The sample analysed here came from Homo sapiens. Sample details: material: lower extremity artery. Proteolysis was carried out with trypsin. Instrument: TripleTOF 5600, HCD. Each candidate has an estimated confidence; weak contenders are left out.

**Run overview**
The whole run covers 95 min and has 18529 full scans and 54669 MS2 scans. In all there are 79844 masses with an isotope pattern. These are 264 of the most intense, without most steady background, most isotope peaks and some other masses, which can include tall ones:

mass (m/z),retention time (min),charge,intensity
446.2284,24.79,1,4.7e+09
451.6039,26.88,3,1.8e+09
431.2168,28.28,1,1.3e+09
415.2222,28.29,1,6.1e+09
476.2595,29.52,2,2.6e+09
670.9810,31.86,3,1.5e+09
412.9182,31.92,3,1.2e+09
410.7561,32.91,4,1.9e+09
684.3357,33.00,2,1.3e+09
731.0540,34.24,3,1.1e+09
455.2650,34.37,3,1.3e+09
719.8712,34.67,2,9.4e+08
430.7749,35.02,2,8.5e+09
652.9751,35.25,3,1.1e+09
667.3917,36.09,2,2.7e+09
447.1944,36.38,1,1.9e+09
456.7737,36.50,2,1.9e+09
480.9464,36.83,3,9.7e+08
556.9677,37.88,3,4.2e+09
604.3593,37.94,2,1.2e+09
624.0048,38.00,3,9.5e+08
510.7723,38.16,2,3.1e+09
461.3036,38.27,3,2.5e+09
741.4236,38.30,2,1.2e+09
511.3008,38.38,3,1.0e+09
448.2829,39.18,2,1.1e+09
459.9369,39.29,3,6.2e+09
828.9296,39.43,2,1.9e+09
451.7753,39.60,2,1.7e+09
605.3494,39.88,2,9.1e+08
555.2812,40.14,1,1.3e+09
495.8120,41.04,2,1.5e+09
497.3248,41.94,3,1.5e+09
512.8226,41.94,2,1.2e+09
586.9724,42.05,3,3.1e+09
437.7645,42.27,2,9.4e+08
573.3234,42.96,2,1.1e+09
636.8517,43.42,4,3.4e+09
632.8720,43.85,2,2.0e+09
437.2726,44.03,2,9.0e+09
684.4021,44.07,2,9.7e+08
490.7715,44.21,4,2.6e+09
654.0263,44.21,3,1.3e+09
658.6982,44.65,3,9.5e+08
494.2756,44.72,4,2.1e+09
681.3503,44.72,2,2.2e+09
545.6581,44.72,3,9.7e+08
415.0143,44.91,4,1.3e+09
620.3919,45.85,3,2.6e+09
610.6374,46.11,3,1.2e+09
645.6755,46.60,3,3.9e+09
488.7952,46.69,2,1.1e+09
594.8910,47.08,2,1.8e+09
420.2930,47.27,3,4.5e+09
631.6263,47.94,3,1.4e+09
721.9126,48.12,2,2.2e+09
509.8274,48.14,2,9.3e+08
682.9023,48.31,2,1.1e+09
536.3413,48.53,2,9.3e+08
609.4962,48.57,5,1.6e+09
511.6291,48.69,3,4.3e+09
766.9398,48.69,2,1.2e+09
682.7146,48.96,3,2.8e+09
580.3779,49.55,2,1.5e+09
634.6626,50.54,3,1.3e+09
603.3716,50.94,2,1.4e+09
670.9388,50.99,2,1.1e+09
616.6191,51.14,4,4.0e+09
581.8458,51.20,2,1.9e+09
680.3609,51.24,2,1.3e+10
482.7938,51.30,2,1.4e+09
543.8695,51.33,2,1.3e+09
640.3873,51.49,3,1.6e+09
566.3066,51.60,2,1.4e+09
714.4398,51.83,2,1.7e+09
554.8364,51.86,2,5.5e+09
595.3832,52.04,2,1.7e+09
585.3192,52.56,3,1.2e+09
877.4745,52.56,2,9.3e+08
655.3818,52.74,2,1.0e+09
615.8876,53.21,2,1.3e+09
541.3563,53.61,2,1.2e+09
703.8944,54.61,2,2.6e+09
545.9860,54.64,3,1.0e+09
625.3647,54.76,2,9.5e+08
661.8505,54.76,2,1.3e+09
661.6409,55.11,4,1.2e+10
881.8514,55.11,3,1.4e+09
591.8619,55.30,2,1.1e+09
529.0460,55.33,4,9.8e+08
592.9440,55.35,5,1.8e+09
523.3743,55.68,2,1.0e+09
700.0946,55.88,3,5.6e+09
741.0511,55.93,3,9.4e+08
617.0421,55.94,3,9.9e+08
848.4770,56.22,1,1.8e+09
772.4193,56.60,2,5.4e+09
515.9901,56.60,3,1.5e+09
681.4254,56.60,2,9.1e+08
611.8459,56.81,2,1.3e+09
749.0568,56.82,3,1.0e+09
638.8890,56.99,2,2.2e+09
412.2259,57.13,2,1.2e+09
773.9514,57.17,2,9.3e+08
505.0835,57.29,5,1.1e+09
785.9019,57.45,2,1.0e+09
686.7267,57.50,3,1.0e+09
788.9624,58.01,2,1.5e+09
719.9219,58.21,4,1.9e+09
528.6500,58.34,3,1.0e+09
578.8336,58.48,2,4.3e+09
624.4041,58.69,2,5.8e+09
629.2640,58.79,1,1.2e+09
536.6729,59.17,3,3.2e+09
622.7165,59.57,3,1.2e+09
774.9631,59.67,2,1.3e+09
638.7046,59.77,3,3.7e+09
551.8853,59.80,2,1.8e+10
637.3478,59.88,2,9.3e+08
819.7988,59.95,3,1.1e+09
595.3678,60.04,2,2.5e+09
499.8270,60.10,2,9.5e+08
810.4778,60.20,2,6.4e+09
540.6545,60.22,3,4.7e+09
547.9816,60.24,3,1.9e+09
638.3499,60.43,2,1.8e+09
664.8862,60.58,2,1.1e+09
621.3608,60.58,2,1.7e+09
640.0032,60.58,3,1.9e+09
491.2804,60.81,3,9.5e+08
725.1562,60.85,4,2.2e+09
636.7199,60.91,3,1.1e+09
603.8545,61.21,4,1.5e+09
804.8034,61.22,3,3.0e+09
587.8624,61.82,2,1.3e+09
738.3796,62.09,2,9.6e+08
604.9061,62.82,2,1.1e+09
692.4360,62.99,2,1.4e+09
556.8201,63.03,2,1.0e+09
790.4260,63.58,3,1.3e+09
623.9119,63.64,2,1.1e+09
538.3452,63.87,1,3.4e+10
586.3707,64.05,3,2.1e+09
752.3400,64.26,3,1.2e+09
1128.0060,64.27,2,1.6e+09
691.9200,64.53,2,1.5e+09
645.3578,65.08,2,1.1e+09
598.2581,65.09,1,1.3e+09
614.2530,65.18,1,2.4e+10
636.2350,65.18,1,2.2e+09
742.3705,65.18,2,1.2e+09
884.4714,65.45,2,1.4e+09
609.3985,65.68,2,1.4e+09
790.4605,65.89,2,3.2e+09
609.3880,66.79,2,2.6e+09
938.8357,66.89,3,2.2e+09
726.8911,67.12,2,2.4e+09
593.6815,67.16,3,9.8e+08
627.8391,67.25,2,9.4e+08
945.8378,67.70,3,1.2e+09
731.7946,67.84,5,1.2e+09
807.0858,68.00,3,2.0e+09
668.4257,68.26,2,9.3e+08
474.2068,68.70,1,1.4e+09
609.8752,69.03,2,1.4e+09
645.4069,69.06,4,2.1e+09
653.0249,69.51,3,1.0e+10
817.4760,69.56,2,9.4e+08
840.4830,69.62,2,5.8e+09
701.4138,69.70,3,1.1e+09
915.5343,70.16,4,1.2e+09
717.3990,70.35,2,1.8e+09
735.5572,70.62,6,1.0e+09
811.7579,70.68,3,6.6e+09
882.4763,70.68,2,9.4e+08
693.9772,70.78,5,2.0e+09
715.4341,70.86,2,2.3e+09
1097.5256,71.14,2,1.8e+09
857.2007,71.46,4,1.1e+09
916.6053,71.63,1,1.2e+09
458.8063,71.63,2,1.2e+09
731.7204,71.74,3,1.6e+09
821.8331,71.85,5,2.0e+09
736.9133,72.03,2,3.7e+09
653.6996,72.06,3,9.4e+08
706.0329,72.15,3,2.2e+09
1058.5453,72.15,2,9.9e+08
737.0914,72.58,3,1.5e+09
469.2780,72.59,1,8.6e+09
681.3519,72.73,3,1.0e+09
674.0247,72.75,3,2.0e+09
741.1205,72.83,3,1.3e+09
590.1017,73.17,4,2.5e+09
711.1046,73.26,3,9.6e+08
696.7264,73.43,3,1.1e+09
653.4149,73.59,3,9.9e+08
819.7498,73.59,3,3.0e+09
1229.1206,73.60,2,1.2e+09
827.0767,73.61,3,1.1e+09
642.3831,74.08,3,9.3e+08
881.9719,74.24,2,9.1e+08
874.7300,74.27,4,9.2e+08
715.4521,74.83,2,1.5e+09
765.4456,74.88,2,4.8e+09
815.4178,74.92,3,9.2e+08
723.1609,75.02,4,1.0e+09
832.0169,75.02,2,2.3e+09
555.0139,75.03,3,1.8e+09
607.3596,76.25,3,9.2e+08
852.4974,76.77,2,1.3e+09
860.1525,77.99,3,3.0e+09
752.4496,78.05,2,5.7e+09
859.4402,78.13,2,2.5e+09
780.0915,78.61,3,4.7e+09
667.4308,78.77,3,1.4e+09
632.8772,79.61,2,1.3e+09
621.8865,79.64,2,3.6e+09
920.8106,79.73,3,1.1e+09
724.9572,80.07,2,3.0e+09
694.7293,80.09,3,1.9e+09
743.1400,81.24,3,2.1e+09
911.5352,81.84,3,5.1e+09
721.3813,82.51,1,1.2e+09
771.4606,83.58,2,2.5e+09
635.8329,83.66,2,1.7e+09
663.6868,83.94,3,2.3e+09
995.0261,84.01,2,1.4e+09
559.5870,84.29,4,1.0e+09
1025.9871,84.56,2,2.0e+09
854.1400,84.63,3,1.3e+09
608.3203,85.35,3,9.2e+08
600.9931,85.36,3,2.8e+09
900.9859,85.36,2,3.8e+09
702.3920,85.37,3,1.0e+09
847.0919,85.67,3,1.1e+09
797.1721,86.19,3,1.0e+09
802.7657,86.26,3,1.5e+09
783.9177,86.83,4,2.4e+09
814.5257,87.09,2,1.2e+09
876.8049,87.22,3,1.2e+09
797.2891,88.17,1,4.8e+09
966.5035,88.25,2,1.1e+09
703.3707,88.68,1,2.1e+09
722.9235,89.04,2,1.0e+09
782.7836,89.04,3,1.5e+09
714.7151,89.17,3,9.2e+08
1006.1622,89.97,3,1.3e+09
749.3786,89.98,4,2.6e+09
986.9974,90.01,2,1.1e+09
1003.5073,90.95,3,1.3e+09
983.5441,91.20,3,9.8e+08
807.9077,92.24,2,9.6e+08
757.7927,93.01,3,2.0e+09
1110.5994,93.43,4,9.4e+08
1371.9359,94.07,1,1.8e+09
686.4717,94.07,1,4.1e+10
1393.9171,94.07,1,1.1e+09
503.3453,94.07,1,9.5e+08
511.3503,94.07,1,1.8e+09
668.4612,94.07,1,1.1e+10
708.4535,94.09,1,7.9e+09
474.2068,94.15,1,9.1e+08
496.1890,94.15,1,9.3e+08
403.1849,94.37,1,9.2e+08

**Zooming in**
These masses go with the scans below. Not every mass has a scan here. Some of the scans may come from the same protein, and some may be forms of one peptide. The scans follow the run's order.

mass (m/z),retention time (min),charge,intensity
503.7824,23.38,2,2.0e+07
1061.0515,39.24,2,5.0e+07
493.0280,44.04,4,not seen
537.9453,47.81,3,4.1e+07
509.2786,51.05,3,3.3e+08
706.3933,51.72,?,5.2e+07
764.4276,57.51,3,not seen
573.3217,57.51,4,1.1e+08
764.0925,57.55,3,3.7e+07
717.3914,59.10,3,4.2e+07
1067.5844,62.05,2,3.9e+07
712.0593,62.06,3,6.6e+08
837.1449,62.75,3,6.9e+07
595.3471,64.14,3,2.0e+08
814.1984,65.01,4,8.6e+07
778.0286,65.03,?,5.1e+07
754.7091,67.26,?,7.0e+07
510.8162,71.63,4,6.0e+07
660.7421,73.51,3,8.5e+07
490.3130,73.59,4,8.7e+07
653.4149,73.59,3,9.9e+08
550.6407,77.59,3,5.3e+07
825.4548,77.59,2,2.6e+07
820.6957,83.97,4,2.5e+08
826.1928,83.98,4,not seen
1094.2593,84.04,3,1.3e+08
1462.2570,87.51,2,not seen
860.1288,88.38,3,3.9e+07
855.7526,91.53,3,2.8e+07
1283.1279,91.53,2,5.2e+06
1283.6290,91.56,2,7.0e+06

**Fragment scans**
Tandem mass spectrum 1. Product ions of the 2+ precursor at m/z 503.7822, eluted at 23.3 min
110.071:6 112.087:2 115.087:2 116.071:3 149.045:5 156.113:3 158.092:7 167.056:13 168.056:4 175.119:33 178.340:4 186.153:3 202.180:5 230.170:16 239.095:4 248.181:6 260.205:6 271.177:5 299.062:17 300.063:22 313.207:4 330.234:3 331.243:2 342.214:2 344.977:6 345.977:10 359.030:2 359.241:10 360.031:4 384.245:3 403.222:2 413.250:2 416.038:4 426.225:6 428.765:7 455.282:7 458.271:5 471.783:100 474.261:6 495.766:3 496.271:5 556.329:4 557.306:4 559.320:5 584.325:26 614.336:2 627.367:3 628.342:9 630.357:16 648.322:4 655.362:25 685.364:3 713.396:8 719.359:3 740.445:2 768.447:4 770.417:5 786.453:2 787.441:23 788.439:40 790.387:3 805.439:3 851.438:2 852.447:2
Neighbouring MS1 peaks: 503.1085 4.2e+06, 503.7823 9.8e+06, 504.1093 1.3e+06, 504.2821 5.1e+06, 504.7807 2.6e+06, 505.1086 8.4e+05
Peak annotations:
y1 +R: 175.119
y3 +AL: 359.241
y5 +AE: 559.320
y6 +A: 630.357
b4: 648.322
b5 +A: 719.359
y1-NH3: 158.092
y2-NH3: 271.177
y3-NH3: 342.214
b2-CH4SO: 384.245
b3-CH4SO: 455.282
b4-CH4SO: 584.325
b5-CH4SO: 655.362
b6-CH4SO: 768.447
p-CH4SO²⁺: 471.783
Imm-R-NH3: 112.087
cleaved tag: 230.170
Proposed peptide: [TMT6plex]-M[Oxidation]AAEALR
Estimated confidence: very high
Source protein: Myosin-2 (MYH2, Q9UKX2) (or a close relative)

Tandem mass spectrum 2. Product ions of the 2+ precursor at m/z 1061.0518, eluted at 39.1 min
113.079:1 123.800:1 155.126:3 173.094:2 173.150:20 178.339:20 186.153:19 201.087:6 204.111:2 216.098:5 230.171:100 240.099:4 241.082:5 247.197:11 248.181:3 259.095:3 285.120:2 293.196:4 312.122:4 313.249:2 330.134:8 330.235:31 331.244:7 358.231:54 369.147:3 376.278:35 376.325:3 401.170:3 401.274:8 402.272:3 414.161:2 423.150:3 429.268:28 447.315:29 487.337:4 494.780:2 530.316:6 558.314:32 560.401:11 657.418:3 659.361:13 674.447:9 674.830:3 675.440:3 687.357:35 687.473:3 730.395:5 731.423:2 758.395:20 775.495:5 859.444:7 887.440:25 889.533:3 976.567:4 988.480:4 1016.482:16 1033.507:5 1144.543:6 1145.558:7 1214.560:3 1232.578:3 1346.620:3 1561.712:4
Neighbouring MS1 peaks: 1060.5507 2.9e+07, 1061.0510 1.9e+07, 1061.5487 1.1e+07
Peak annotations:
y1 +K[TMT6plex]: 376.278
y2 +A: 447.315
y3 +L: 560.401
y4 +N: 674.447
y5 +T: 775.495
y6 +N: 889.533
y7 +S: 976.567
b1 +[TMT6plex]-Q: 358.231
b2 +A: 429.268
b3 +E: 558.314
b4 +E: 687.357
b5 +A: 758.395
b6 +E: 887.440
b7 +E: 1016.482
b8 +Q: 1144.543
y4-NH3: 657.418
b9-NH3: 1214.560
a1: 330.235
a2: 401.274
a3: 530.316
a4: 659.361
a5: 730.395
a6: 859.444
a7: 988.480
int. AE-CO: 173.094
int. AE: 201.087
int. QS: 216.098
int. EE-H2O: 241.082
int. EE: 259.095
int. AEE-H2O: 312.122
int. AEE: 330.134
int. AEEA: 401.170
cleaved tag: 230.171
Proposed peptide: [TMT6plex]-QAEEAEEQSNTNLAK[TMT6plex] with an M+1 precursor
Estimated confidence: very high
Source protein: Myosin-2 (MYH2, Q9UKX2)

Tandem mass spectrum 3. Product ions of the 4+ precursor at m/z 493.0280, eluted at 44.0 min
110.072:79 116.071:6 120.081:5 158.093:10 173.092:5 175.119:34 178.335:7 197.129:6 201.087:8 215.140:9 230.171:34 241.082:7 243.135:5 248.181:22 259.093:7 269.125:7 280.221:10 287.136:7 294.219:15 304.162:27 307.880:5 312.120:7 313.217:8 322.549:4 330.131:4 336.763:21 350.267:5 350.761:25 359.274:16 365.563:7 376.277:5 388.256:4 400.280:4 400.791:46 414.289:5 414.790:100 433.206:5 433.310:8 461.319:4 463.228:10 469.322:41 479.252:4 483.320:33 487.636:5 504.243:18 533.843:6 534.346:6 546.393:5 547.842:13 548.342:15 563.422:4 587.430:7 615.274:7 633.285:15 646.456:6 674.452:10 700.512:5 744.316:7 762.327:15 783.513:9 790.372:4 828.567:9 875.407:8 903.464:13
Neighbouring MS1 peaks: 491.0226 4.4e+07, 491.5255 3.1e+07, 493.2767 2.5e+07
Peak annotations:
y1 +R: 175.119
y2 +E: 304.162
y3 +E: 433.206
y4 +A: 504.243
y5 +E: 633.285
y6 +E: 762.327
y7 +L: 875.407
b1 +[TMT6plex]-K[TMT6plex]: 587.430
b1²⁺: 294.219
b2 +L: 700.512
b2²⁺: 350.761
b3 +Q: 828.567
b3²⁺: 414.790
b4²⁺ +H: 483.320
b4³⁺: 322.549
b5²⁺ +E: 547.842
b5³⁺: 365.563
y1-NH3: 158.093
y2-NH3: 287.136
y5-H2O: 615.274
y6-H2O: 744.316
int. EA-CO: 173.092
int. EA: 201.087
int. EL-CO: 215.140
int. EE-H2O: 241.082
int. EL: 243.135
int. EE: 259.093
int. EEA-H2O: 312.120
int. EEA: 330.131
Imm-H: 110.072
cleaved tag: 230.171
b5²⁺ isotope: 548.342
Proposed peptide: [TMT6plex]-K[TMT6plex]LQHELEEAEER
Estimated confidence: very high
Source protein: Myosin-2 (MYH2, Q9UKX2) (or a close relative)

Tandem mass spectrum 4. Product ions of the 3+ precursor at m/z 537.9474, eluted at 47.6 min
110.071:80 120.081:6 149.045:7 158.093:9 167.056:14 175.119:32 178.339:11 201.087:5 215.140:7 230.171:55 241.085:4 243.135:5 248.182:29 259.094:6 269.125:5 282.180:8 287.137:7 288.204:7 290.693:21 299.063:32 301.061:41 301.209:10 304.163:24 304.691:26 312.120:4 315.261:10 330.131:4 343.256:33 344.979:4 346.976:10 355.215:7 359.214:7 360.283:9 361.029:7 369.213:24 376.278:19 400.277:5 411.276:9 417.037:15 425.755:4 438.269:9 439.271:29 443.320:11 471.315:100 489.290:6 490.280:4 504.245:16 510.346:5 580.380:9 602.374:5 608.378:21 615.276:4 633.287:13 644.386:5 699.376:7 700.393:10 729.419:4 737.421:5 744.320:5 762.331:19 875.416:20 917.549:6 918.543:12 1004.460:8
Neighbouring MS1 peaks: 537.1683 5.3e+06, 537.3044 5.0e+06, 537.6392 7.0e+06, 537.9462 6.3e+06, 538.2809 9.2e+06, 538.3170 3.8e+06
Peak annotations:
y1 +R: 175.119
y2 +E: 304.163
y4 +AE: 504.245
y5 +E: 633.287
y6 +E: 762.331
y7 +L: 875.416
y8 +E: 1004.460
b1 +[TMT6plex]-L: 343.256
b2 +Q: 471.315
b3 +H: 608.378
b3²⁺: 304.691
b4 +E: 737.421
b4²⁺: 369.213
b5²⁺ +L: 425.755
b6²⁺ +E: 490.280
y1-NH3: 158.093
y2-NH3: 287.137
y5-H2O: 615.276
y6-H2O: 744.320
a1: 315.261
a2: 443.320
a3: 580.380
int. EA: 201.087
int. EL-CO: 215.140
int. EE-H2O: 241.085
int. EL: 243.135
int. EE: 259.094
int. EEA-H2O: 312.120
int. EEA: 330.131
Imm-H: 110.071
cleaved tag: 230.171
Proposed peptide: [TMT6plex]-LQHELEEAEER
Estimated confidence: low
Also possible: [TMT6plex]-IQHELEEAEER (low)
Leucine and isoleucine cannot be told apart here.
Source protein: Myosin-2 (MYH2, Q9UKX2) (or a close relative)

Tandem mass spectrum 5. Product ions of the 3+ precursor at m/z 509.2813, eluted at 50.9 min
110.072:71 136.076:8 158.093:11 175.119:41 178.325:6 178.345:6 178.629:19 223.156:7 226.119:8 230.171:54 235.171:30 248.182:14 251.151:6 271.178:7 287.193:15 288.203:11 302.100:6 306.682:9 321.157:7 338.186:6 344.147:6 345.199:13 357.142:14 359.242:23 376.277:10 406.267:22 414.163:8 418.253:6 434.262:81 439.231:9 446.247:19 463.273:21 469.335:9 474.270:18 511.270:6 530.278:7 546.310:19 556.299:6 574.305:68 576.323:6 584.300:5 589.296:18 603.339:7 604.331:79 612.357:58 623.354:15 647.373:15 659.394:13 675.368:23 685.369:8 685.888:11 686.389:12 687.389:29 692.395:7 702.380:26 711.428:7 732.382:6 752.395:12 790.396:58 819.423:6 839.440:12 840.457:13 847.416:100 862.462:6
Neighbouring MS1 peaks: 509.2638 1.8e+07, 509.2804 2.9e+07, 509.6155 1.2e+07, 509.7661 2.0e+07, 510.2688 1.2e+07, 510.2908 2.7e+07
Peak annotations:
y1 +R: 175.119
y2 +L: 288.203
y3 +A: 359.242
y4 +D: 474.270
y5 +D: 589.296
y6 +L: 702.380
y7 +H: 839.440
b1 +[TMT6plex]-D: 345.199
b2 +T: 446.247
b3 +Q: 574.305
b4 +I: 687.389
b8²⁺: 584.300
y1-NH3: 158.093
y2-NH3: 271.178
b3-H2O: 556.299
a2: 418.253
a3: 546.310
a4: 659.394
int. DDA: 302.100
int. LDD: 344.147
Imm-H: 110.072
cleaved tag: 230.171
Proposed peptide: [TMT6plex]-DTQIHLDDALR
Estimated confidence: very low
Also possible: [TMT6plex]-DTQLHLDDALR (very low); [TMT6plex]-DTQLHLDDAIR (very low)
Leucine and isoleucine cannot be told apart here.
Source protein: Myosin-2 (MYH2, Q9UKX2) (or a close relative)

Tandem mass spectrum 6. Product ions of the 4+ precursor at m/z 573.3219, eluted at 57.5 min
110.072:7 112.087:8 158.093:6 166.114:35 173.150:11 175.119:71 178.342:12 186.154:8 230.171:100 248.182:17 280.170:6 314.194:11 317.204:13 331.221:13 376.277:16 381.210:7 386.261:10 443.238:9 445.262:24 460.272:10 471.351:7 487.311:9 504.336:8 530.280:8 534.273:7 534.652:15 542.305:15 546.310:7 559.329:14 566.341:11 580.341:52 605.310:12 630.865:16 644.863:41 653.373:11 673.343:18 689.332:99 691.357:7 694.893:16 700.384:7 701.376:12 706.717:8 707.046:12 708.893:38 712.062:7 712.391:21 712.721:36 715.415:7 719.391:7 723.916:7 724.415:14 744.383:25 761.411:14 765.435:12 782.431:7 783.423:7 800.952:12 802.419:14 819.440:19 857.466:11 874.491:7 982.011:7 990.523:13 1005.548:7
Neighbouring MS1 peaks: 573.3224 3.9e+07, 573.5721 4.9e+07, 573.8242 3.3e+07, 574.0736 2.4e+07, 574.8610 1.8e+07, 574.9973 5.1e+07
Peak annotations:
y1 +R: 175.119
y2 +R: 331.221
y2²⁺: 166.114
y4 +VE: 559.329
y4²⁺: 280.170
y6 +AM: 761.411
y6²⁺: 381.210
y7 +L: 874.491
y11³⁺: 534.652
b1 +[TMT6plex]-S: 317.204
b2 +Q: 445.262
b4 +ED: 689.332
b5 +L: 802.419
b6²⁺ +K[TMT6plex]: 580.341
b7²⁺ +E: 644.863
b8²⁺ +Q: 708.893
b9²⁺ +L: 765.435
b10²⁺ +A: 800.952
y1-NH3: 158.093
y2-NH3: 314.194
y3-NH3: 443.238
y4-NH3: 542.305
y5-NH3: 673.343
y6-NH3: 744.383
y7-NH3: 857.466
b8-NH3²⁺: 700.384
a3: 546.310
int. LK[TMT6plex]: 471.351
int. K[TMT6plex]E: 487.311
Imm-R-NH3: 112.087
cleaved tag: 230.171
Proposed peptide: [TMT6plex]-SQEDLK[TMT6plex]EQLAMVERR
Estimated confidence: very high
Source protein: Myosin-2 (MYH2, Q9UKX2) (or a close relative)

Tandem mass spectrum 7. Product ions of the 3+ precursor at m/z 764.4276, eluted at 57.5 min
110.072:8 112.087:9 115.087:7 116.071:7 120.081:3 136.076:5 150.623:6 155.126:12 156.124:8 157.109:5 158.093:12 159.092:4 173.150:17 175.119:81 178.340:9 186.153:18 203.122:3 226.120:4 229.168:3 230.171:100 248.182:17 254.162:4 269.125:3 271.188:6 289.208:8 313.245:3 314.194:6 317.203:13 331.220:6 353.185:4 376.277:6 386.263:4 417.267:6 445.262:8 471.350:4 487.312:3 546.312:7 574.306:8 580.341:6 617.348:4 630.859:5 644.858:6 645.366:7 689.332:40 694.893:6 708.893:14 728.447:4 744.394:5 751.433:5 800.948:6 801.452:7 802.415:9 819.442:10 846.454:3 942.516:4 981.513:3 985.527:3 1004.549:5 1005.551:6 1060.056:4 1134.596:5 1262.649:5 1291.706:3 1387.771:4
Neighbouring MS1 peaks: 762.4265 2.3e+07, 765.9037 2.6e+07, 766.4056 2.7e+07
Peak annotations:
y1 +R: 175.119
y2 +R: 331.220
b1 +[TMT6plex]-S: 317.203
b2 +Q: 445.262
b3 +E: 574.306
b4 +D: 689.332
b5 +L: 802.415
b6²⁺ +K[TMT6plex]: 580.341
b7²⁺ +E: 644.858
b8²⁺ +Q: 708.893
b10²⁺ +LA: 800.948
y1-H2O: 157.109
y1-NH3: 158.093
y2-NH3: 314.194
y8-NH3: 985.527
a1: 289.208
a2: 417.267
a3: 546.312
int. LK[TMT6plex]EQ: 728.447
Imm-R-NH3: 112.087
cleaved tag: 230.171
b7²⁺ isotope: 645.366
b10²⁺ isotope: 801.452
Proposed peptide: [TMT6plex]-SQEDLK[TMT6plex]EQLAMVERR with an M+1 precursor
Estimated confidence: very high
Source protein: Myosin-2 (MYH2, Q9UKX2) (or a close relative)

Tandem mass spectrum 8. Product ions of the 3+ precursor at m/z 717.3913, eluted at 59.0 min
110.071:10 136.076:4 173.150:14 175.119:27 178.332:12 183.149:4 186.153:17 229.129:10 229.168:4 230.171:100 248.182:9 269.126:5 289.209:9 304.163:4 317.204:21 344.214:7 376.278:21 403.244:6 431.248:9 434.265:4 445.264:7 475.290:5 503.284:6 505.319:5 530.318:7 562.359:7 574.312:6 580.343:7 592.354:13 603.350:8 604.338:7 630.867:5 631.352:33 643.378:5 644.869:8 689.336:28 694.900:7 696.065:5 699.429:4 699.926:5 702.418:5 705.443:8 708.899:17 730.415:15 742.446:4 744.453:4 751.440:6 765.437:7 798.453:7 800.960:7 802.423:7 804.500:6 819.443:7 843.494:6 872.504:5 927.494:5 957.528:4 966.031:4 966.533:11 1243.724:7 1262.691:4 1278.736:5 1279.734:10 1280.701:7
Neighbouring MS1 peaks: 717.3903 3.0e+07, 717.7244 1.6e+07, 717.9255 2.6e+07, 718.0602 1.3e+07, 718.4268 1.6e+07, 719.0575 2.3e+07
Relative to scan 6, the neutral mass is about 140.11 Da lighter. Recurring here: scan 6's b4, b5, b6²⁺, b7²⁺, b8²⁺, b9²⁺, b10²⁺ and y1.
Peak annotations:
y1 +R: 175.119
y2 +E: 304.163
b1 +[TMT6plex]-S: 317.204
b2 +Q: 445.264
b3 +E: 574.312
b4 +D: 689.336
b5 +L: 802.423
b6²⁺ +K[TMT6plex]: 580.343
b7²⁺ +E: 644.869
b8²⁺ +Q: 708.899
b9²⁺ +L: 765.437
b10²⁺ +A: 800.960
y7-CH4SO: 798.453
y8-CH4SO: 927.494
a1: 289.209
p-CH4SO³⁺: 696.065
cleaved tag: 230.171
Proposed peptide: [TMT6plex]-SQEDLK[TMT6plex]EQLAM[Oxidation]VER
Estimated confidence: very high
Source protein: Myosin-2 (MYH2, Q9UKX2) (or a close relative)

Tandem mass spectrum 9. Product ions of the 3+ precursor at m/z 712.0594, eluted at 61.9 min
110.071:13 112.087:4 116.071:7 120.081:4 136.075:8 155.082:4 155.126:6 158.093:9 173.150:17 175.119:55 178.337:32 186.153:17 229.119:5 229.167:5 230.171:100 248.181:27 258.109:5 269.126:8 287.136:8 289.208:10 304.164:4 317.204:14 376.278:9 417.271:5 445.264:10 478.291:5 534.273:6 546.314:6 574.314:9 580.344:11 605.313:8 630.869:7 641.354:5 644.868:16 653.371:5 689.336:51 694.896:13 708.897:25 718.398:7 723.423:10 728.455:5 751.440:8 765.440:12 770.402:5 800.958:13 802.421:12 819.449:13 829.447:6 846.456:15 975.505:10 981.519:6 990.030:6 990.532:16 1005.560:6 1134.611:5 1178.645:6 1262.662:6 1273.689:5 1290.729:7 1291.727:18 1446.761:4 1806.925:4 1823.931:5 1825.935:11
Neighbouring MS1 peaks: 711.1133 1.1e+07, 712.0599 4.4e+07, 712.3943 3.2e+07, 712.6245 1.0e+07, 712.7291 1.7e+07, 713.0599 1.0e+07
Relative to scan 8, this peptide measures about 16.00 Da lighter. Recurring here: that scan's b5, b6²⁺, b7²⁺, b8²⁺, b9²⁺, b10²⁺, y1 and y2.
Peak annotations:
y1 +R: 175.119
y2 +E: 304.164
y4 +MV: 534.273
y5 +A: 605.313
y6 +L: 718.398
y7 +Q: 846.456
y8 +E: 975.505
y10²⁺ +LK[TMT6plex]: 723.423
b1 +[TMT6plex]-S: 317.204
b2 +Q: 445.264
b3 +E: 574.314
b4 +D: 689.336
b5 +L: 802.421
b6²⁺ +K[TMT6plex]: 580.344
b7²⁺ +E: 644.868
b8²⁺ +Q: 708.897
b9²⁺ +L: 765.440
b10²⁺ +A: 800.958
y1-NH3: 158.093
y2-NH3: 287.136
a1: 289.208
a2: 417.271
a3: 546.314
int. DL: 229.119
int. QE: 258.109
int. LK[TMT6plex]EQ: 728.455
Imm-R-NH3: 112.087
cleaved tag: 230.171
Proposed peptide: [TMT6plex]-SQEDLK[TMT6plex]EQLAMVER
Estimated confidence: very high
Source protein: Myosin-2 (MYH2, Q9UKX2) (or a close relative)

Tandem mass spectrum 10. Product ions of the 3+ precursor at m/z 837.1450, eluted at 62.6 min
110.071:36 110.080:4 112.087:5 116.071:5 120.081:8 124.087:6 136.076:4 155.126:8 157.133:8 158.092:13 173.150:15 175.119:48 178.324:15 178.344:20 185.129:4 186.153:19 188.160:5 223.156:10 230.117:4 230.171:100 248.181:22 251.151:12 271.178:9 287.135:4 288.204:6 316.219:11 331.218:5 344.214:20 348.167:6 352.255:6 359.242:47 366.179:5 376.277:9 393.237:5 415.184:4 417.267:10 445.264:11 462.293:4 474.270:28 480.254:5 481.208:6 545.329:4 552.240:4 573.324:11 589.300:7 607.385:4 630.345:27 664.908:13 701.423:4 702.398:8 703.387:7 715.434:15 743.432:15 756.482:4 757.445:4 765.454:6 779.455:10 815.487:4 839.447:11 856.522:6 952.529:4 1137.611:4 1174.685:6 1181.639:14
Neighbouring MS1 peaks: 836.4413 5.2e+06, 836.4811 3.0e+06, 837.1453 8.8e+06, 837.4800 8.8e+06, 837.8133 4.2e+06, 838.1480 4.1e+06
Peak annotations:
y1 +R: 175.119
y2 +L: 288.204
y3 +A: 359.242
y4 +D: 474.270
y5 +D: 589.300
y7 +HL: 839.447
y8 +I: 952.529
y10 +TQ: 1181.639
b1 +[TMT6plex]-N: 344.214
b2 +T: 445.264
b3 +Q: 573.324
b4 +G: 630.345
b5 +I: 743.432
b6 +L: 856.522
b7²⁺ +K[TMT6plex]: 607.385
b8²⁺ +D: 664.908
b9²⁺ +T: 715.434
b10²⁺ +Q: 779.455
y1-NH3: 158.092
y2-NH3: 271.178
a1: 316.219
a2: 417.267
a3: 545.329
int. AL-CO: 157.133
int. AL: 185.129
int. IH-CO: 223.156
int. TQ: 230.117
int. IH: 251.151
int. TQG: 287.135
int. HLD: 366.179
int. LDDA: 415.184
int. HLDD: 481.208
Imm-H: 110.071
Imm-R-NH3: 112.087
cleaved tag: 230.171
Proposed peptide: [TMT6plex]-NTQGILK[TMT6plex]DTQIHLDDALR
Estimated confidence: low
Also possible: [TMT6plex]-NTQGILK[TMT6plex]DTQLHLDDAIR (low)
Leucine and isoleucine cannot be told apart here.
Source protein: Myosin-2 (MYH2, Q9UKX2) (or a close relative)

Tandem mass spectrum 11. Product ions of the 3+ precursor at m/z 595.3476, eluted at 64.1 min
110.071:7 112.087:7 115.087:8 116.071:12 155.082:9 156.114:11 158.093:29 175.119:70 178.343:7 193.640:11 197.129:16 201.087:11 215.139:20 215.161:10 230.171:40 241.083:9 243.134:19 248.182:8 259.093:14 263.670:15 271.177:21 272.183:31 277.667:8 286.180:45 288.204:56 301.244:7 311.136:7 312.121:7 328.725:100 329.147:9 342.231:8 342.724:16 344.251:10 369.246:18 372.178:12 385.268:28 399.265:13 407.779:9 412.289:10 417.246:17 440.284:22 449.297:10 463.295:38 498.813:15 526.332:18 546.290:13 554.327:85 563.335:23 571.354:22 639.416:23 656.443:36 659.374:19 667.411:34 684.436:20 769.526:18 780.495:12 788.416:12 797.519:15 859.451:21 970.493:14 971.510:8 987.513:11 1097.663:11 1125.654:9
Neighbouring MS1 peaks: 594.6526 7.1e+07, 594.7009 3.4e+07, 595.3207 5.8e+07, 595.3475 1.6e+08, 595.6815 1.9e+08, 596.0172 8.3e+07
Peak annotations:
y1 +R: 175.119
y2 +L: 288.204
y3 +E: 417.246
y4 +E: 546.290
y5 +I: 659.374
y6 +E: 788.416
y7 +A: 859.451
y8 +Q: 987.513
b1²⁺ +[TMT6plex]-R: 193.640
b3 +AN: 571.354
b3²⁺: 286.180
b4 +L: 684.436
b4²⁺: 342.724
b5 +L: 797.519
b5²⁺: 399.265
b6²⁺ +Q: 463.295
b7²⁺ +A: 498.813
b8 +E: 1125.654
b8²⁺: 563.335
y1-NH3: 158.093
y2-NH3: 271.177
y8-NH3: 970.493
b2-NH3: 440.284
b3-NH3: 554.327
b3-NH3²⁺: 277.667
b4-NH3: 667.411
b5-NH3: 780.495
a4: 656.443
a5: 769.526
a8: 1097.663
int. AE: 201.087
int. EI-CO: 215.139
int. EE-H2O: 241.083
int. EI: 243.134
int. EE: 259.093
int. QAE-H2O: 311.136
int. QAE: 329.147
int. EIE: 372.178
Imm-R-NH3: 112.087
cleaved tag: 230.171
Proposed peptide: [TMT6plex]-RANLLQAEIEELR
Estimated confidence: very high
Source protein: Myosin-2 (MYH2, Q9UKX2) (or a close relative)

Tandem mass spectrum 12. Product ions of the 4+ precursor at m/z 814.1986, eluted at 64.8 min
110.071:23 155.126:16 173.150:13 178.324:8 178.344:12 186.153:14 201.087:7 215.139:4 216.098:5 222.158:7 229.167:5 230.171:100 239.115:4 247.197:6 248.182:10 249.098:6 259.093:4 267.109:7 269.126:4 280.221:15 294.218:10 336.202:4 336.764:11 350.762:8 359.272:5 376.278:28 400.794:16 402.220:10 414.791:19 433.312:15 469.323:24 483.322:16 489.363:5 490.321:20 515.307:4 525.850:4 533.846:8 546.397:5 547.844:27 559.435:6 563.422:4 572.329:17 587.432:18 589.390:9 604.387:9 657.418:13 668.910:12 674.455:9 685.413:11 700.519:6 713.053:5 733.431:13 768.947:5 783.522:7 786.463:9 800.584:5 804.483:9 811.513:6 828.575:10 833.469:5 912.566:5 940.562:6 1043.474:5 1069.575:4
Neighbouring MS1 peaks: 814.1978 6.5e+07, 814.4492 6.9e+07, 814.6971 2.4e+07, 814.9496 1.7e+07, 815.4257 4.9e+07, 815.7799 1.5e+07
Compared with scan 3, the neutral mass is about 1284.68 Da heavier. Shared peaks include scan 3's b1, b1²⁺, b2, b2²⁺, b3, b3²⁺, b4²⁺ and b5²⁺.
Peak annotations:
y1 +K[TMT6plex]: 376.278
y2 +N: 490.321
y3 +V: 589.390
y5 +SQ: 804.483
b1 +[TMT6plex]-K[TMT6plex]: 587.432
b1²⁺: 294.218
b2 +L: 700.519
b2²⁺: 350.762
b3 +Q: 828.575
b3²⁺: 414.791
b4²⁺ +H: 483.322
b5²⁺ +E: 547.844
b6²⁺ +L: 604.387
b7²⁺ +E: 668.910
b8²⁺ +E: 733.431
b9²⁺ +A: 768.947
b10²⁺ +E: 833.469
b14³⁺: 713.053
a1: 559.435
a3: 800.584
Imm-H: 110.071
cleaved tag: 230.171
Proposed peptide: [TMT6plex]-K[TMT6plex]LQHELEEAEERADIAESQVNK[TMT6plex]
Estimated confidence: very high
Source protein: Myosin-2 (MYH2, Q9UKX2) (or a close relative)

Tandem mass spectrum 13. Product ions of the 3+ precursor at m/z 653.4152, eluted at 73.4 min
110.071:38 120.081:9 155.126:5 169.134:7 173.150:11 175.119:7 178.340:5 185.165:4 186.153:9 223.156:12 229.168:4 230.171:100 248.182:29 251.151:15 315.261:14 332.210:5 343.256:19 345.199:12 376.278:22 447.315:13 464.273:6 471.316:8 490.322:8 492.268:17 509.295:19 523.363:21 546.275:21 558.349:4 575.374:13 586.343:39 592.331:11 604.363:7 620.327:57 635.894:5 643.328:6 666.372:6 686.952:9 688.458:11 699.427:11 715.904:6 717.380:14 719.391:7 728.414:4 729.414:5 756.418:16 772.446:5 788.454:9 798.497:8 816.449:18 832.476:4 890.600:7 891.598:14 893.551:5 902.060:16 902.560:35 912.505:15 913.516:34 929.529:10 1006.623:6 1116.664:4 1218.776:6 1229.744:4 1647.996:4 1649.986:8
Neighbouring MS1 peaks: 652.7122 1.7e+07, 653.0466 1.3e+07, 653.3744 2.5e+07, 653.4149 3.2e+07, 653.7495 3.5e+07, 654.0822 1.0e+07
Peak annotations:
y1 +K[TMT6plex]: 376.278
y2 +A: 447.315
y3 +Q: 575.374
y4 +L: 688.458
y5²⁺ +K[TMT6plex]: 523.363
y8²⁺ +LVD: 686.952
b1 +[TMT6plex]-L: 343.256
b2 +Q: 471.316
b3 +D: 586.343
b4 +L: 699.427
b5 +V: 798.497
b6 +D: 913.516
b7²⁺ +K[TMT6plex]: 635.894
a1: 315.261
a3: 558.349
cleaved tag: 230.171
Proposed peptide: [TMT6plex]-LQDLVDK[TMT6plex]LQAK[TMT6plex]
Estimated confidence: very high
Source protein: Myosin-2 (MYH2, Q9UKX2) (or a close relative)

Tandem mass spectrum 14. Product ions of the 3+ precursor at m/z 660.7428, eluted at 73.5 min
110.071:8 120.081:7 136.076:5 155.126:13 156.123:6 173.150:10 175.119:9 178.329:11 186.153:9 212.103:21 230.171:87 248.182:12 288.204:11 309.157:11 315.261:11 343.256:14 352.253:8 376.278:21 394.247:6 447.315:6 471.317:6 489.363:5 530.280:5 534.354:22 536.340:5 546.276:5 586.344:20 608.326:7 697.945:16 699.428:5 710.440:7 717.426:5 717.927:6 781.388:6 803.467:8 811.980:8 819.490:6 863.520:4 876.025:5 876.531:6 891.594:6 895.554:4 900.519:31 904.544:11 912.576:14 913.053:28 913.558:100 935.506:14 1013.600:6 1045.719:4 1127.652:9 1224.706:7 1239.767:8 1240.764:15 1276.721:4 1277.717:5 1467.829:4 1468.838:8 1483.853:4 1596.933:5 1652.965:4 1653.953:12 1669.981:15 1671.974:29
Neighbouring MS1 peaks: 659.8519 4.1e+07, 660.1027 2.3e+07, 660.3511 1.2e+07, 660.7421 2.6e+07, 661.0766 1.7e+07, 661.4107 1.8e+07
Against scan 13, the neutral mass is about 21.98 Da heavier. Recurring here: that scan's b1, b2, b3, b4, y1 and y2. Moved by the same mass, divided by the ion's charge: scan 13's b6 to 935.506, y8²⁺ to 697.945.
Peak annotations:
y1 +K[TMT6plex]: 376.278
y2 +A: 447.315
y5 +K[TMT6plex]LQ: 1045.719
y8²⁺ +LVD[Cation:Na]: 697.945
y10²⁺ +QD: 819.490
b1 +[TMT6plex]-L: 343.256
b2 +Q: 471.317
b3 +D: 586.344
b4 +L: 699.428
b6 +VD[Cation:Na]: 935.506
a1: 315.261
cleaved tag: 230.171
Proposed peptide: [TMT6plex]-LQDLVDK[TMT6plex]LQAK[TMT6plex], carrying a sodium ion in place of a proton (+21.982 Da) at an undetermined site
Estimated confidence: high
Source protein: Myosin-2 (MYH2, Q9UKX2) (or a close relative)

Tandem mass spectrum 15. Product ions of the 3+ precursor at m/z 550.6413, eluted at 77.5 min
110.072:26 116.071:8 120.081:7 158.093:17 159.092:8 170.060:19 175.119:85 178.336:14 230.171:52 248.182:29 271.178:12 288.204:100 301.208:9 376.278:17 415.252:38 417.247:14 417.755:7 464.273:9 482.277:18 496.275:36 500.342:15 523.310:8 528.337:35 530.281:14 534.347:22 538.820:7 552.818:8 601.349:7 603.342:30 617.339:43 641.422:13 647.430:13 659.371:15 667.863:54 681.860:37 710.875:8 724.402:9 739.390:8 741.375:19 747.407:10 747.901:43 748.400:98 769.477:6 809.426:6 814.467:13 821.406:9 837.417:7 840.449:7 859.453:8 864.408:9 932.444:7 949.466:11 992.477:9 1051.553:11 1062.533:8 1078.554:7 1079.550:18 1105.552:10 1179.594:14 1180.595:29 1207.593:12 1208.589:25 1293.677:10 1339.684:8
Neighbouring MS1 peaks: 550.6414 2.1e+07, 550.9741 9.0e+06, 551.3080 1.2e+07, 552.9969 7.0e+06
Relative to scan 11, this peptide measures about 134.12 Da lighter. Shared peaks include scan 11's y1, y2, y3 and y5.
Peak annotations:
y1 +R: 175.119
y2 +L: 288.204
y3 +E: 417.247
y5 +IE: 659.371
b1 +[TMT6plex]-A: 301.208
b2 +N: 415.252
b3 +L: 528.337
b4 +L: 641.422
b5 +Q: 769.477
y1-NH3: 158.093
y2-NH3: 271.178
y7-NH3: 864.408
y8-NH3: 992.477
y9-NH3: 1105.552
a3: 500.342
cleaved tag: 230.171
Proposed peptide: [TMT6plex]-ANLLQAEIEELR with a sodium ion in place of a proton (+21.982 Da); the site is not settled
Estimated confidence: high
Source protein: Myosin-2 (MYH2, Q9UKX2) (or a close relative)

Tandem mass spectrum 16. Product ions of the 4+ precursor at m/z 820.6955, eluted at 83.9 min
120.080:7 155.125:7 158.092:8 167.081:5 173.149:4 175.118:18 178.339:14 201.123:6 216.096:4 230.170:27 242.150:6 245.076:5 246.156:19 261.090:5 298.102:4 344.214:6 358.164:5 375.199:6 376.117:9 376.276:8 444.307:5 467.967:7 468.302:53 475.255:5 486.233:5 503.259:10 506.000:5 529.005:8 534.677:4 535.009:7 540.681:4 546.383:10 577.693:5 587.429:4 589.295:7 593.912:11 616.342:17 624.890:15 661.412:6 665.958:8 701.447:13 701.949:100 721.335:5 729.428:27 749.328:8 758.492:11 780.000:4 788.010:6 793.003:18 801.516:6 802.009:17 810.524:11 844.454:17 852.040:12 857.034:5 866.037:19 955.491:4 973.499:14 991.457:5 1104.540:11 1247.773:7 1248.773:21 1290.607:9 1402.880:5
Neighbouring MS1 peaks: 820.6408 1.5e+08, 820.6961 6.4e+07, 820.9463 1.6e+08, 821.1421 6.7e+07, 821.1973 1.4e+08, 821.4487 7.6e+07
Peak annotations:
y1 +R: 175.118
y2 +A: 246.156
y3 +E: 375.199
y4 +Q: 503.259
y5 +L: 616.342
y6 +I: 729.428
y7 +D: 844.454
y8 +E: 973.499
y9 +M: 1104.540
y11 +GE: 1290.607
b1 +[TMT6plex]-K[TMT6plex]: 587.429
b4²⁺ +K[TMT6plex]LE: 593.912
b6 +TD: 1402.880
b6²⁺: 701.949
b6³⁺: 468.302
b7²⁺ +I: 758.492
b7³⁺: 506.000
b8²⁺ +S: 802.009
b8³⁺: 535.009
b9²⁺ +Q: 866.037
b9³⁺: 577.693
y1-NH3: 158.092
y4-NH3: 486.233
y8-H2O: 955.491
b8-H2O²⁺: 793.003
b9-H2O²⁺: 857.034
int. IS: 201.123
int. SQ: 216.096
int. LQ: 242.150
int. ED: 245.076
int. EM: 261.090
int. EDI: 358.164
int. MED: 376.117
cleaved tag: 230.170
Proposed peptide: [TMT6plex]-K[TMT6plex]K[TMT6plex]LETDISQMQGEMEDILQEAR
Estimated confidence: very high
Source protein: Myosin-2 (MYH2, Q9UKX2)

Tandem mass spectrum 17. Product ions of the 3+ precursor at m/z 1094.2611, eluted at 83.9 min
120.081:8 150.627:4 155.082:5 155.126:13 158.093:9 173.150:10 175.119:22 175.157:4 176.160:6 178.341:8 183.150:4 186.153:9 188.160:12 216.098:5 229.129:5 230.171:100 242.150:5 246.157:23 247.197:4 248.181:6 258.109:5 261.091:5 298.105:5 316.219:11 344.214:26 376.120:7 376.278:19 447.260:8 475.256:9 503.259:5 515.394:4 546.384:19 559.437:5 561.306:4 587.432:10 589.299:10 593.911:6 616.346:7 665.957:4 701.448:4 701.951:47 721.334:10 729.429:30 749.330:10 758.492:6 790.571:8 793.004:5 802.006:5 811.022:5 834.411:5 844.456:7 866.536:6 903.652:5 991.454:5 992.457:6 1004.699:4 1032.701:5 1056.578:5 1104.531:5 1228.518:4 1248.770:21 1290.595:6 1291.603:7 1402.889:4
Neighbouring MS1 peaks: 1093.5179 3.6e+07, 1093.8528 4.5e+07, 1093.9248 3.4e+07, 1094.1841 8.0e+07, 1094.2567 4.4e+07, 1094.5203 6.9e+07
Peak annotations:
y1 +R: 175.119
y2 +A: 246.157
y4 +QE: 503.259
y5 +L: 616.346
y6 +I: 729.429
y7 +D: 844.456
y9 +ME: 1104.531
y11 +GE: 1290.595
b1 +[TMT6plex]-K[TMT6plex]: 587.432
b4²⁺ +K[TMT6plex]LE: 593.911
b6 +TD: 1402.889
b6²⁺: 701.951
b7²⁺ +I: 758.492
b8²⁺ +S: 802.006
y1-NH3: 158.093
y2-NH3: 229.129
b8-H2O²⁺: 793.004
a1: 559.437
int. MED: 376.120
cleaved tag: 230.171
y11 isotope: 1291.603
Proposed peptide: [TMT6plex]-K[TMT6plex]K[TMT6plex]LETDISQMQGEMEDILQEAR with an M+1 precursor
Estimated confidence: high
Source protein: Myosin-2 (MYH2, Q9UKX2)

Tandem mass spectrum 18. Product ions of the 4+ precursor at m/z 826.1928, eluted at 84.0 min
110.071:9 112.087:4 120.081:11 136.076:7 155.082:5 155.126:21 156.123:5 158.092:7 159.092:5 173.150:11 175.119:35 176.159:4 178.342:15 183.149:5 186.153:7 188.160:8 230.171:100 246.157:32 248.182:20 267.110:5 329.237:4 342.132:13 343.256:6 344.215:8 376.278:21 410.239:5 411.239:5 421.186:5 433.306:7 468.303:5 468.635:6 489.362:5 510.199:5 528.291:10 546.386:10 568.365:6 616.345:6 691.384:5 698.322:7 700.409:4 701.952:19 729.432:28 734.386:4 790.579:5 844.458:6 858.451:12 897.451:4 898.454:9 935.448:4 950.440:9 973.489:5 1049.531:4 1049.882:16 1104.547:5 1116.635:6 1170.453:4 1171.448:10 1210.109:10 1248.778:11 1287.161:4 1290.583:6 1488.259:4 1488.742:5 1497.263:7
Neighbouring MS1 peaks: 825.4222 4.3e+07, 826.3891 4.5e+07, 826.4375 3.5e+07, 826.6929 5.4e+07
Peak annotations:
y1 +R: 175.119
y2 +A: 246.157
y5 +LQE: 616.345
y6 +I: 729.432
y7 +D: 844.458
y8 +E: 973.489
y9 +M: 1104.547
y16²⁺: 950.440
b6²⁺: 701.952
b6³⁺: 468.303
b16²⁺: 1287.161
b16³⁺: 858.451
y1-NH3: 158.092
Imm-R-NH3: 112.087
cleaved tag: 230.171
b6³⁺ isotope: 468.635
Proposed peptide: [TMT6plex]-K[TMT6plex]K[TMT6plex]LETDISQMQGEMEDILQEAR, carrying a sodium ion in place of a proton (+21.982 Da) at an undetermined site
Estimated confidence: low
Source protein: Myosin-2 (MYH2, Q9UKX2), if the peptide is right

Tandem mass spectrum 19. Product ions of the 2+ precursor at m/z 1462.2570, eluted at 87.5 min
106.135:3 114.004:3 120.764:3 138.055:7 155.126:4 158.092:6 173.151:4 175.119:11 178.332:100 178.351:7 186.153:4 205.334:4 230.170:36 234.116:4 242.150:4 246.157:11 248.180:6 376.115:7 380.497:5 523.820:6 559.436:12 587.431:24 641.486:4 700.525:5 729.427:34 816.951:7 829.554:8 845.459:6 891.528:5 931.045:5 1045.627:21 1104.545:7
Peak annotations:
y1 +R: 175.119
y2 +A: 246.157
y6: 729.427
y9 +MED: 1104.545
b1 +[TMT6plex]-K[TMT6plex]: 587.431
b2 +L: 700.525
b3 +E: 829.554
b5 +TD: 1045.627
b10²⁺: 816.951
b11²⁺ +G: 845.459
y1-NH3: 158.092
a1: 559.436
int. LQ: 242.150
cleaved tag: 230.170
Proposed peptide: [TMT6plex]-K[TMT6plex]LETDISQMQGEMEDILQEAR with an M+1 precursor
Estimated confidence: very high
Source protein: Myosin-2 (MYH2, Q9UKX2)

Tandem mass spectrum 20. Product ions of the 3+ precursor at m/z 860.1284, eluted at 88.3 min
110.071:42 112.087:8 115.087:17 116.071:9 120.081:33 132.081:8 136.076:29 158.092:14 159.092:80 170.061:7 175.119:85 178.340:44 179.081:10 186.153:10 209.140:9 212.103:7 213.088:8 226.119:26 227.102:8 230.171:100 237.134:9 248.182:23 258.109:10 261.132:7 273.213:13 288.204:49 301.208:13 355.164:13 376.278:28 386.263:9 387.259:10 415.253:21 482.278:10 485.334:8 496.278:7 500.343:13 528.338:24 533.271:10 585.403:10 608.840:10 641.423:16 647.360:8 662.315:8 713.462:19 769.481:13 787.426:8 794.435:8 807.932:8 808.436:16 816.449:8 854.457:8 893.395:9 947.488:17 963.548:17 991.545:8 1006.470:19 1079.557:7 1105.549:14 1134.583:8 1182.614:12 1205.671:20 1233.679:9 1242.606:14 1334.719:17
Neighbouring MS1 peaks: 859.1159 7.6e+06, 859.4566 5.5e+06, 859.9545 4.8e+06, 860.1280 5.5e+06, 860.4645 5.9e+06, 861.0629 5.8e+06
Compared with scan 15, the neutral mass is about 928.46 Da heavier. The peaks in common include scan 15's b1, b2, b3, b4, b5 and y1.
Peak annotations:
y1 +R: 175.119
y4 +QTE: 533.271
y5 +E: 662.315
y8 +ATL: 947.488
y10²⁺ +LR: 608.840
b1 +[TMT6plex]-A: 301.208
b2 +N: 415.253
b3 +L: 528.338
b4 +L: 641.423
b5 +Q: 769.481
b7 +AE[Cation:Na]: 991.545
b9 +IE: 1233.679
b12²⁺ +ELR: 816.449
y1-NH3: 158.092
a1: 273.213
a2: 387.259
a3: 500.343
a7: 963.548
a9: 1205.671
p-NH3³⁺: 854.457
Imm-R-NH3: 112.087
cleaved tag: 230.171
Proposed peptide: [TMT6plex]-ANLLQAEIEELRATLEQTER, carrying a sodium ion in place of a proton (+21.982 Da) at an undetermined site
Estimated confidence: high
Source protein: Myosin-2 (MYH2, Q9UKX2) (or a close relative)

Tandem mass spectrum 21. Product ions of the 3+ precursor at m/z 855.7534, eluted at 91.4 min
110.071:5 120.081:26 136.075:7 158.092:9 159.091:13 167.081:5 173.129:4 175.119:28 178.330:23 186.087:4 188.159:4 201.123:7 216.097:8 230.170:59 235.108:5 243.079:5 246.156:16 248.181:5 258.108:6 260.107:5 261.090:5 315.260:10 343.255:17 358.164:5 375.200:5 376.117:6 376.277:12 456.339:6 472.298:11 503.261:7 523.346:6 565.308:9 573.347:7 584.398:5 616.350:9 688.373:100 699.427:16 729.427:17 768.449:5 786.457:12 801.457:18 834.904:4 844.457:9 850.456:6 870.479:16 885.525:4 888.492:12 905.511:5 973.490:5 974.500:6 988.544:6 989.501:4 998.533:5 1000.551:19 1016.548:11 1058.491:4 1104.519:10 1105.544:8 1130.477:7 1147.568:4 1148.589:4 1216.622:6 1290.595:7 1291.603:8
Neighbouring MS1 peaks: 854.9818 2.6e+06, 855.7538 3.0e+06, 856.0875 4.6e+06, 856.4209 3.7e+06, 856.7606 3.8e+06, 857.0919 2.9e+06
Compared with scan 16, the neutral mass is about 714.51 Da lighter. Recurring here: scan 16's y2, y3, y4, y5, y6, y7, y8 and y11. Shifted by that mass: that scan's b6 to 688.373 (b4 here).
Peak annotations:
y1 +R: 175.119
y2 +A: 246.156
y3 +E: 375.200
y4 +Q: 503.261
y5 +L: 616.350
y6 +I: 729.427
y7 +D: 844.457
y8 +E: 973.490
y11 +GEM: 1290.595
b1 +[TMT6plex]-L: 343.255
b2 +E: 472.298
b3 +T: 573.347
b4 +D: 688.373
b5 +I: 801.457
b6 +S: 888.492
b7 +Q: 1016.548
y1-NH3: 158.092
b6-H2O: 870.479
b7-H2O: 998.533
a1: 315.260
int. IS-CO: 173.129
int. QG: 186.087
int. IS: 201.123
int. SQ: 216.097
int. EM-H2O: 243.079
int. QE: 258.108
int. QM: 260.107
int. EM: 261.090
int. EDI: 358.164
int. MED: 376.117
cleaved tag: 230.170
y8 isotope: 974.500
y11 isotope: 1291.603
Proposed peptide: [TMT6plex]-LETDISQMQGEMEDILQEAR
Estimated confidence: very high
Source protein: Myosin-2 (MYH2, Q9UKX2)

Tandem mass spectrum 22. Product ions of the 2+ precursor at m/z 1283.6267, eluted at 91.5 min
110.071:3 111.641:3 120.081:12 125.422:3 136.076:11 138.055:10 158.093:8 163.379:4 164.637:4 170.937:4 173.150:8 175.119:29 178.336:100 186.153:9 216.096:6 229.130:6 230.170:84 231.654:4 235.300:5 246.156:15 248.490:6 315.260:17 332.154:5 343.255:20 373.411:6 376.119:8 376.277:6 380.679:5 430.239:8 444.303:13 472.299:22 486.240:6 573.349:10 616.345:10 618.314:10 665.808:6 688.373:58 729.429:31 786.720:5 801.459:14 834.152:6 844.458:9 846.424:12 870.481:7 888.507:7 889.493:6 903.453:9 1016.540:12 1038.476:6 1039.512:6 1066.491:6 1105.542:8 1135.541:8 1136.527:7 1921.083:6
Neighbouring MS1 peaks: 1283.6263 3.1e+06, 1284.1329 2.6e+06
Peak annotations:
y1 +R: 175.119
y2 +A: 246.156
y5 +LQE: 616.345
y6 +I: 729.429
y7 +D: 844.458
b1 +[TMT6plex]-L: 343.255
b2 +E: 472.299
b3 +T: 573.349
b4 +D: 688.373
b5 +I: 801.459
b7 +SQ: 1016.540
y1-NH3: 158.093
y2-NH3: 229.130
y18-H2O²⁺: 1038.476
b6-H2O: 870.481
a1: 315.260
a2: 444.303
int. MED: 376.119
cleaved tag: 230.170
Proposed peptide: [TMT6plex]-LETDISQMQGEMEDILQEAR with an M+1 precursor
Estimated confidence: very high
Source protein: Myosin-2 (MYH2, Q9UKX2)

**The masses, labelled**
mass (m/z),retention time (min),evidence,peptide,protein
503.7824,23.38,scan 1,[TMT6plex]-M[Oxidation]AAEALR,MYH2 (or a close relative)
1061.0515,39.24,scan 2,[TMT6plex]-QAEEAEEQSNTNLAK[TMT6plex] with an M+1 precursor,MYH2
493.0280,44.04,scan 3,[TMT6plex]-K[TMT6plex]LQHELEEAEER,MYH2 (or a close relative)
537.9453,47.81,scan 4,[TMT6plex]-LQHELEEAEER (I or L uncertain),MYH2 (or a close relative)
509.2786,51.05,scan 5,[TMT6plex]-DTQIHLDDALR (I or L uncertain),MYH2 (or a close relative)
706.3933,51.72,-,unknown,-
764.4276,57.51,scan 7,[TMT6plex]-SQEDLK[TMT6plex]EQLAMVERR with an M+1 precursor,MYH2 (or a close relative)
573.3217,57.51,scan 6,[TMT6plex]-SQEDLK[TMT6plex]EQLAMVERR,MYH2 (or a close relative)
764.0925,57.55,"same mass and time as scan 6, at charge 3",[TMT6plex]-SQEDLK[TMT6plex]EQLAMVERR,MYH2 (or a close relative)
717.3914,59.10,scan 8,[TMT6plex]-SQEDLK[TMT6plex]EQLAM[Oxidation]VER,MYH2 (or a close relative)
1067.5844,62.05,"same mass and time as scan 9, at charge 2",[TMT6plex]-SQEDLK[TMT6plex]EQLAMVER,MYH2 (or a close relative)
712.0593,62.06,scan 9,[TMT6plex]-SQEDLK[TMT6plex]EQLAMVER,MYH2 (or a close relative)
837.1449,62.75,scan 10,[TMT6plex]-NTQGILK[TMT6plex]DTQIHLDDALR (I or L uncertain),MYH2 (or a close relative)
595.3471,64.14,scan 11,[TMT6plex]-RANLLQAEIEELR,MYH2 (or a close relative)
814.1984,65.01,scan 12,[TMT6plex]-K[TMT6plex]LQHELEEAEERADIAESQVNK[TMT6plex],MYH2 (or a close relative)
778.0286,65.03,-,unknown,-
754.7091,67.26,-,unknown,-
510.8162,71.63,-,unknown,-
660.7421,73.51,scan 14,"[TMT6plex]-LQDLVDK[TMT6plex]LQAK[TMT6plex], carrying a sodium ion in place of a proton (+21.982 Da) at an undetermined site",MYH2 (or a close relative)
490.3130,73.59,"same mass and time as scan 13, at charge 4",[TMT6plex]-LQDLVDK[TMT6plex]LQAK[TMT6plex],MYH2 (or a close relative)
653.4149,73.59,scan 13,[TMT6plex]-LQDLVDK[TMT6plex]LQAK[TMT6plex],MYH2 (or a close relative)
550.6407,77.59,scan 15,[TMT6plex]-ANLLQAEIEELR with a sodium ion in place of a proton (+21.982 Da) (unlocalised),MYH2 (or a close relative)
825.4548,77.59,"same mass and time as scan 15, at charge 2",[TMT6plex]-ANLLQAEIEELR with a sodium ion in place of a proton (+21.982 Da) (unlocalised),MYH2 (or a close relative)
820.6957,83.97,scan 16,[TMT6plex]-K[TMT6plex]K[TMT6plex]LETDISQMQGEMEDILQEAR,MYH2
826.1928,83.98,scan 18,"[TMT6plex]-K[TMT6plex]K[TMT6plex]LETDISQMQGEMEDILQEAR and a sodium ion in place of a proton (+21.982 Da), position not fixed by the fragments (only a guess)","MYH2, if the peptide is right"
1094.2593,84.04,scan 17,[TMT6plex]-K[TMT6plex]K[TMT6plex]LETDISQMQGEMEDILQEAR with an M+1 precursor,MYH2
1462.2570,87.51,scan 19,[TMT6plex]-K[TMT6plex]LETDISQMQGEMEDILQEAR with an M+1 precursor,MYH2
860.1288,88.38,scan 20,"[TMT6plex]-ANLLQAEIEELRATLEQTER and a sodium ion in place of a proton (+21.982 Da), position not fixed by the fragments",MYH2 (or a close relative)
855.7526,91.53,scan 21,[TMT6plex]-LETDISQMQGEMEDILQEAR,MYH2
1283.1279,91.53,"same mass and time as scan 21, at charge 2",[TMT6plex]-LETDISQMQGEMEDILQEAR,MYH2
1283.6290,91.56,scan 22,[TMT6plex]-LETDISQMQGEMEDILQEAR with an M+1 precursor,MYH2

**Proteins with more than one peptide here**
- Scans 1, 2, 3, 4, 5, 6, 7, 8, 9, 10, 11, 12, 13, 14, 15, 16, 17, 19, 20, 21 and 22: 16 peptides of Myosin-2 (MYH2, Q9UKX2). These scans cover residues 1641-1647, 1651-1703, 1734-1755, 1870-1880, 1887-1901 and 1904-1925 of its 1941 residues. 12 of the peptides could also come from a close relative. Scan 18 may belong here too.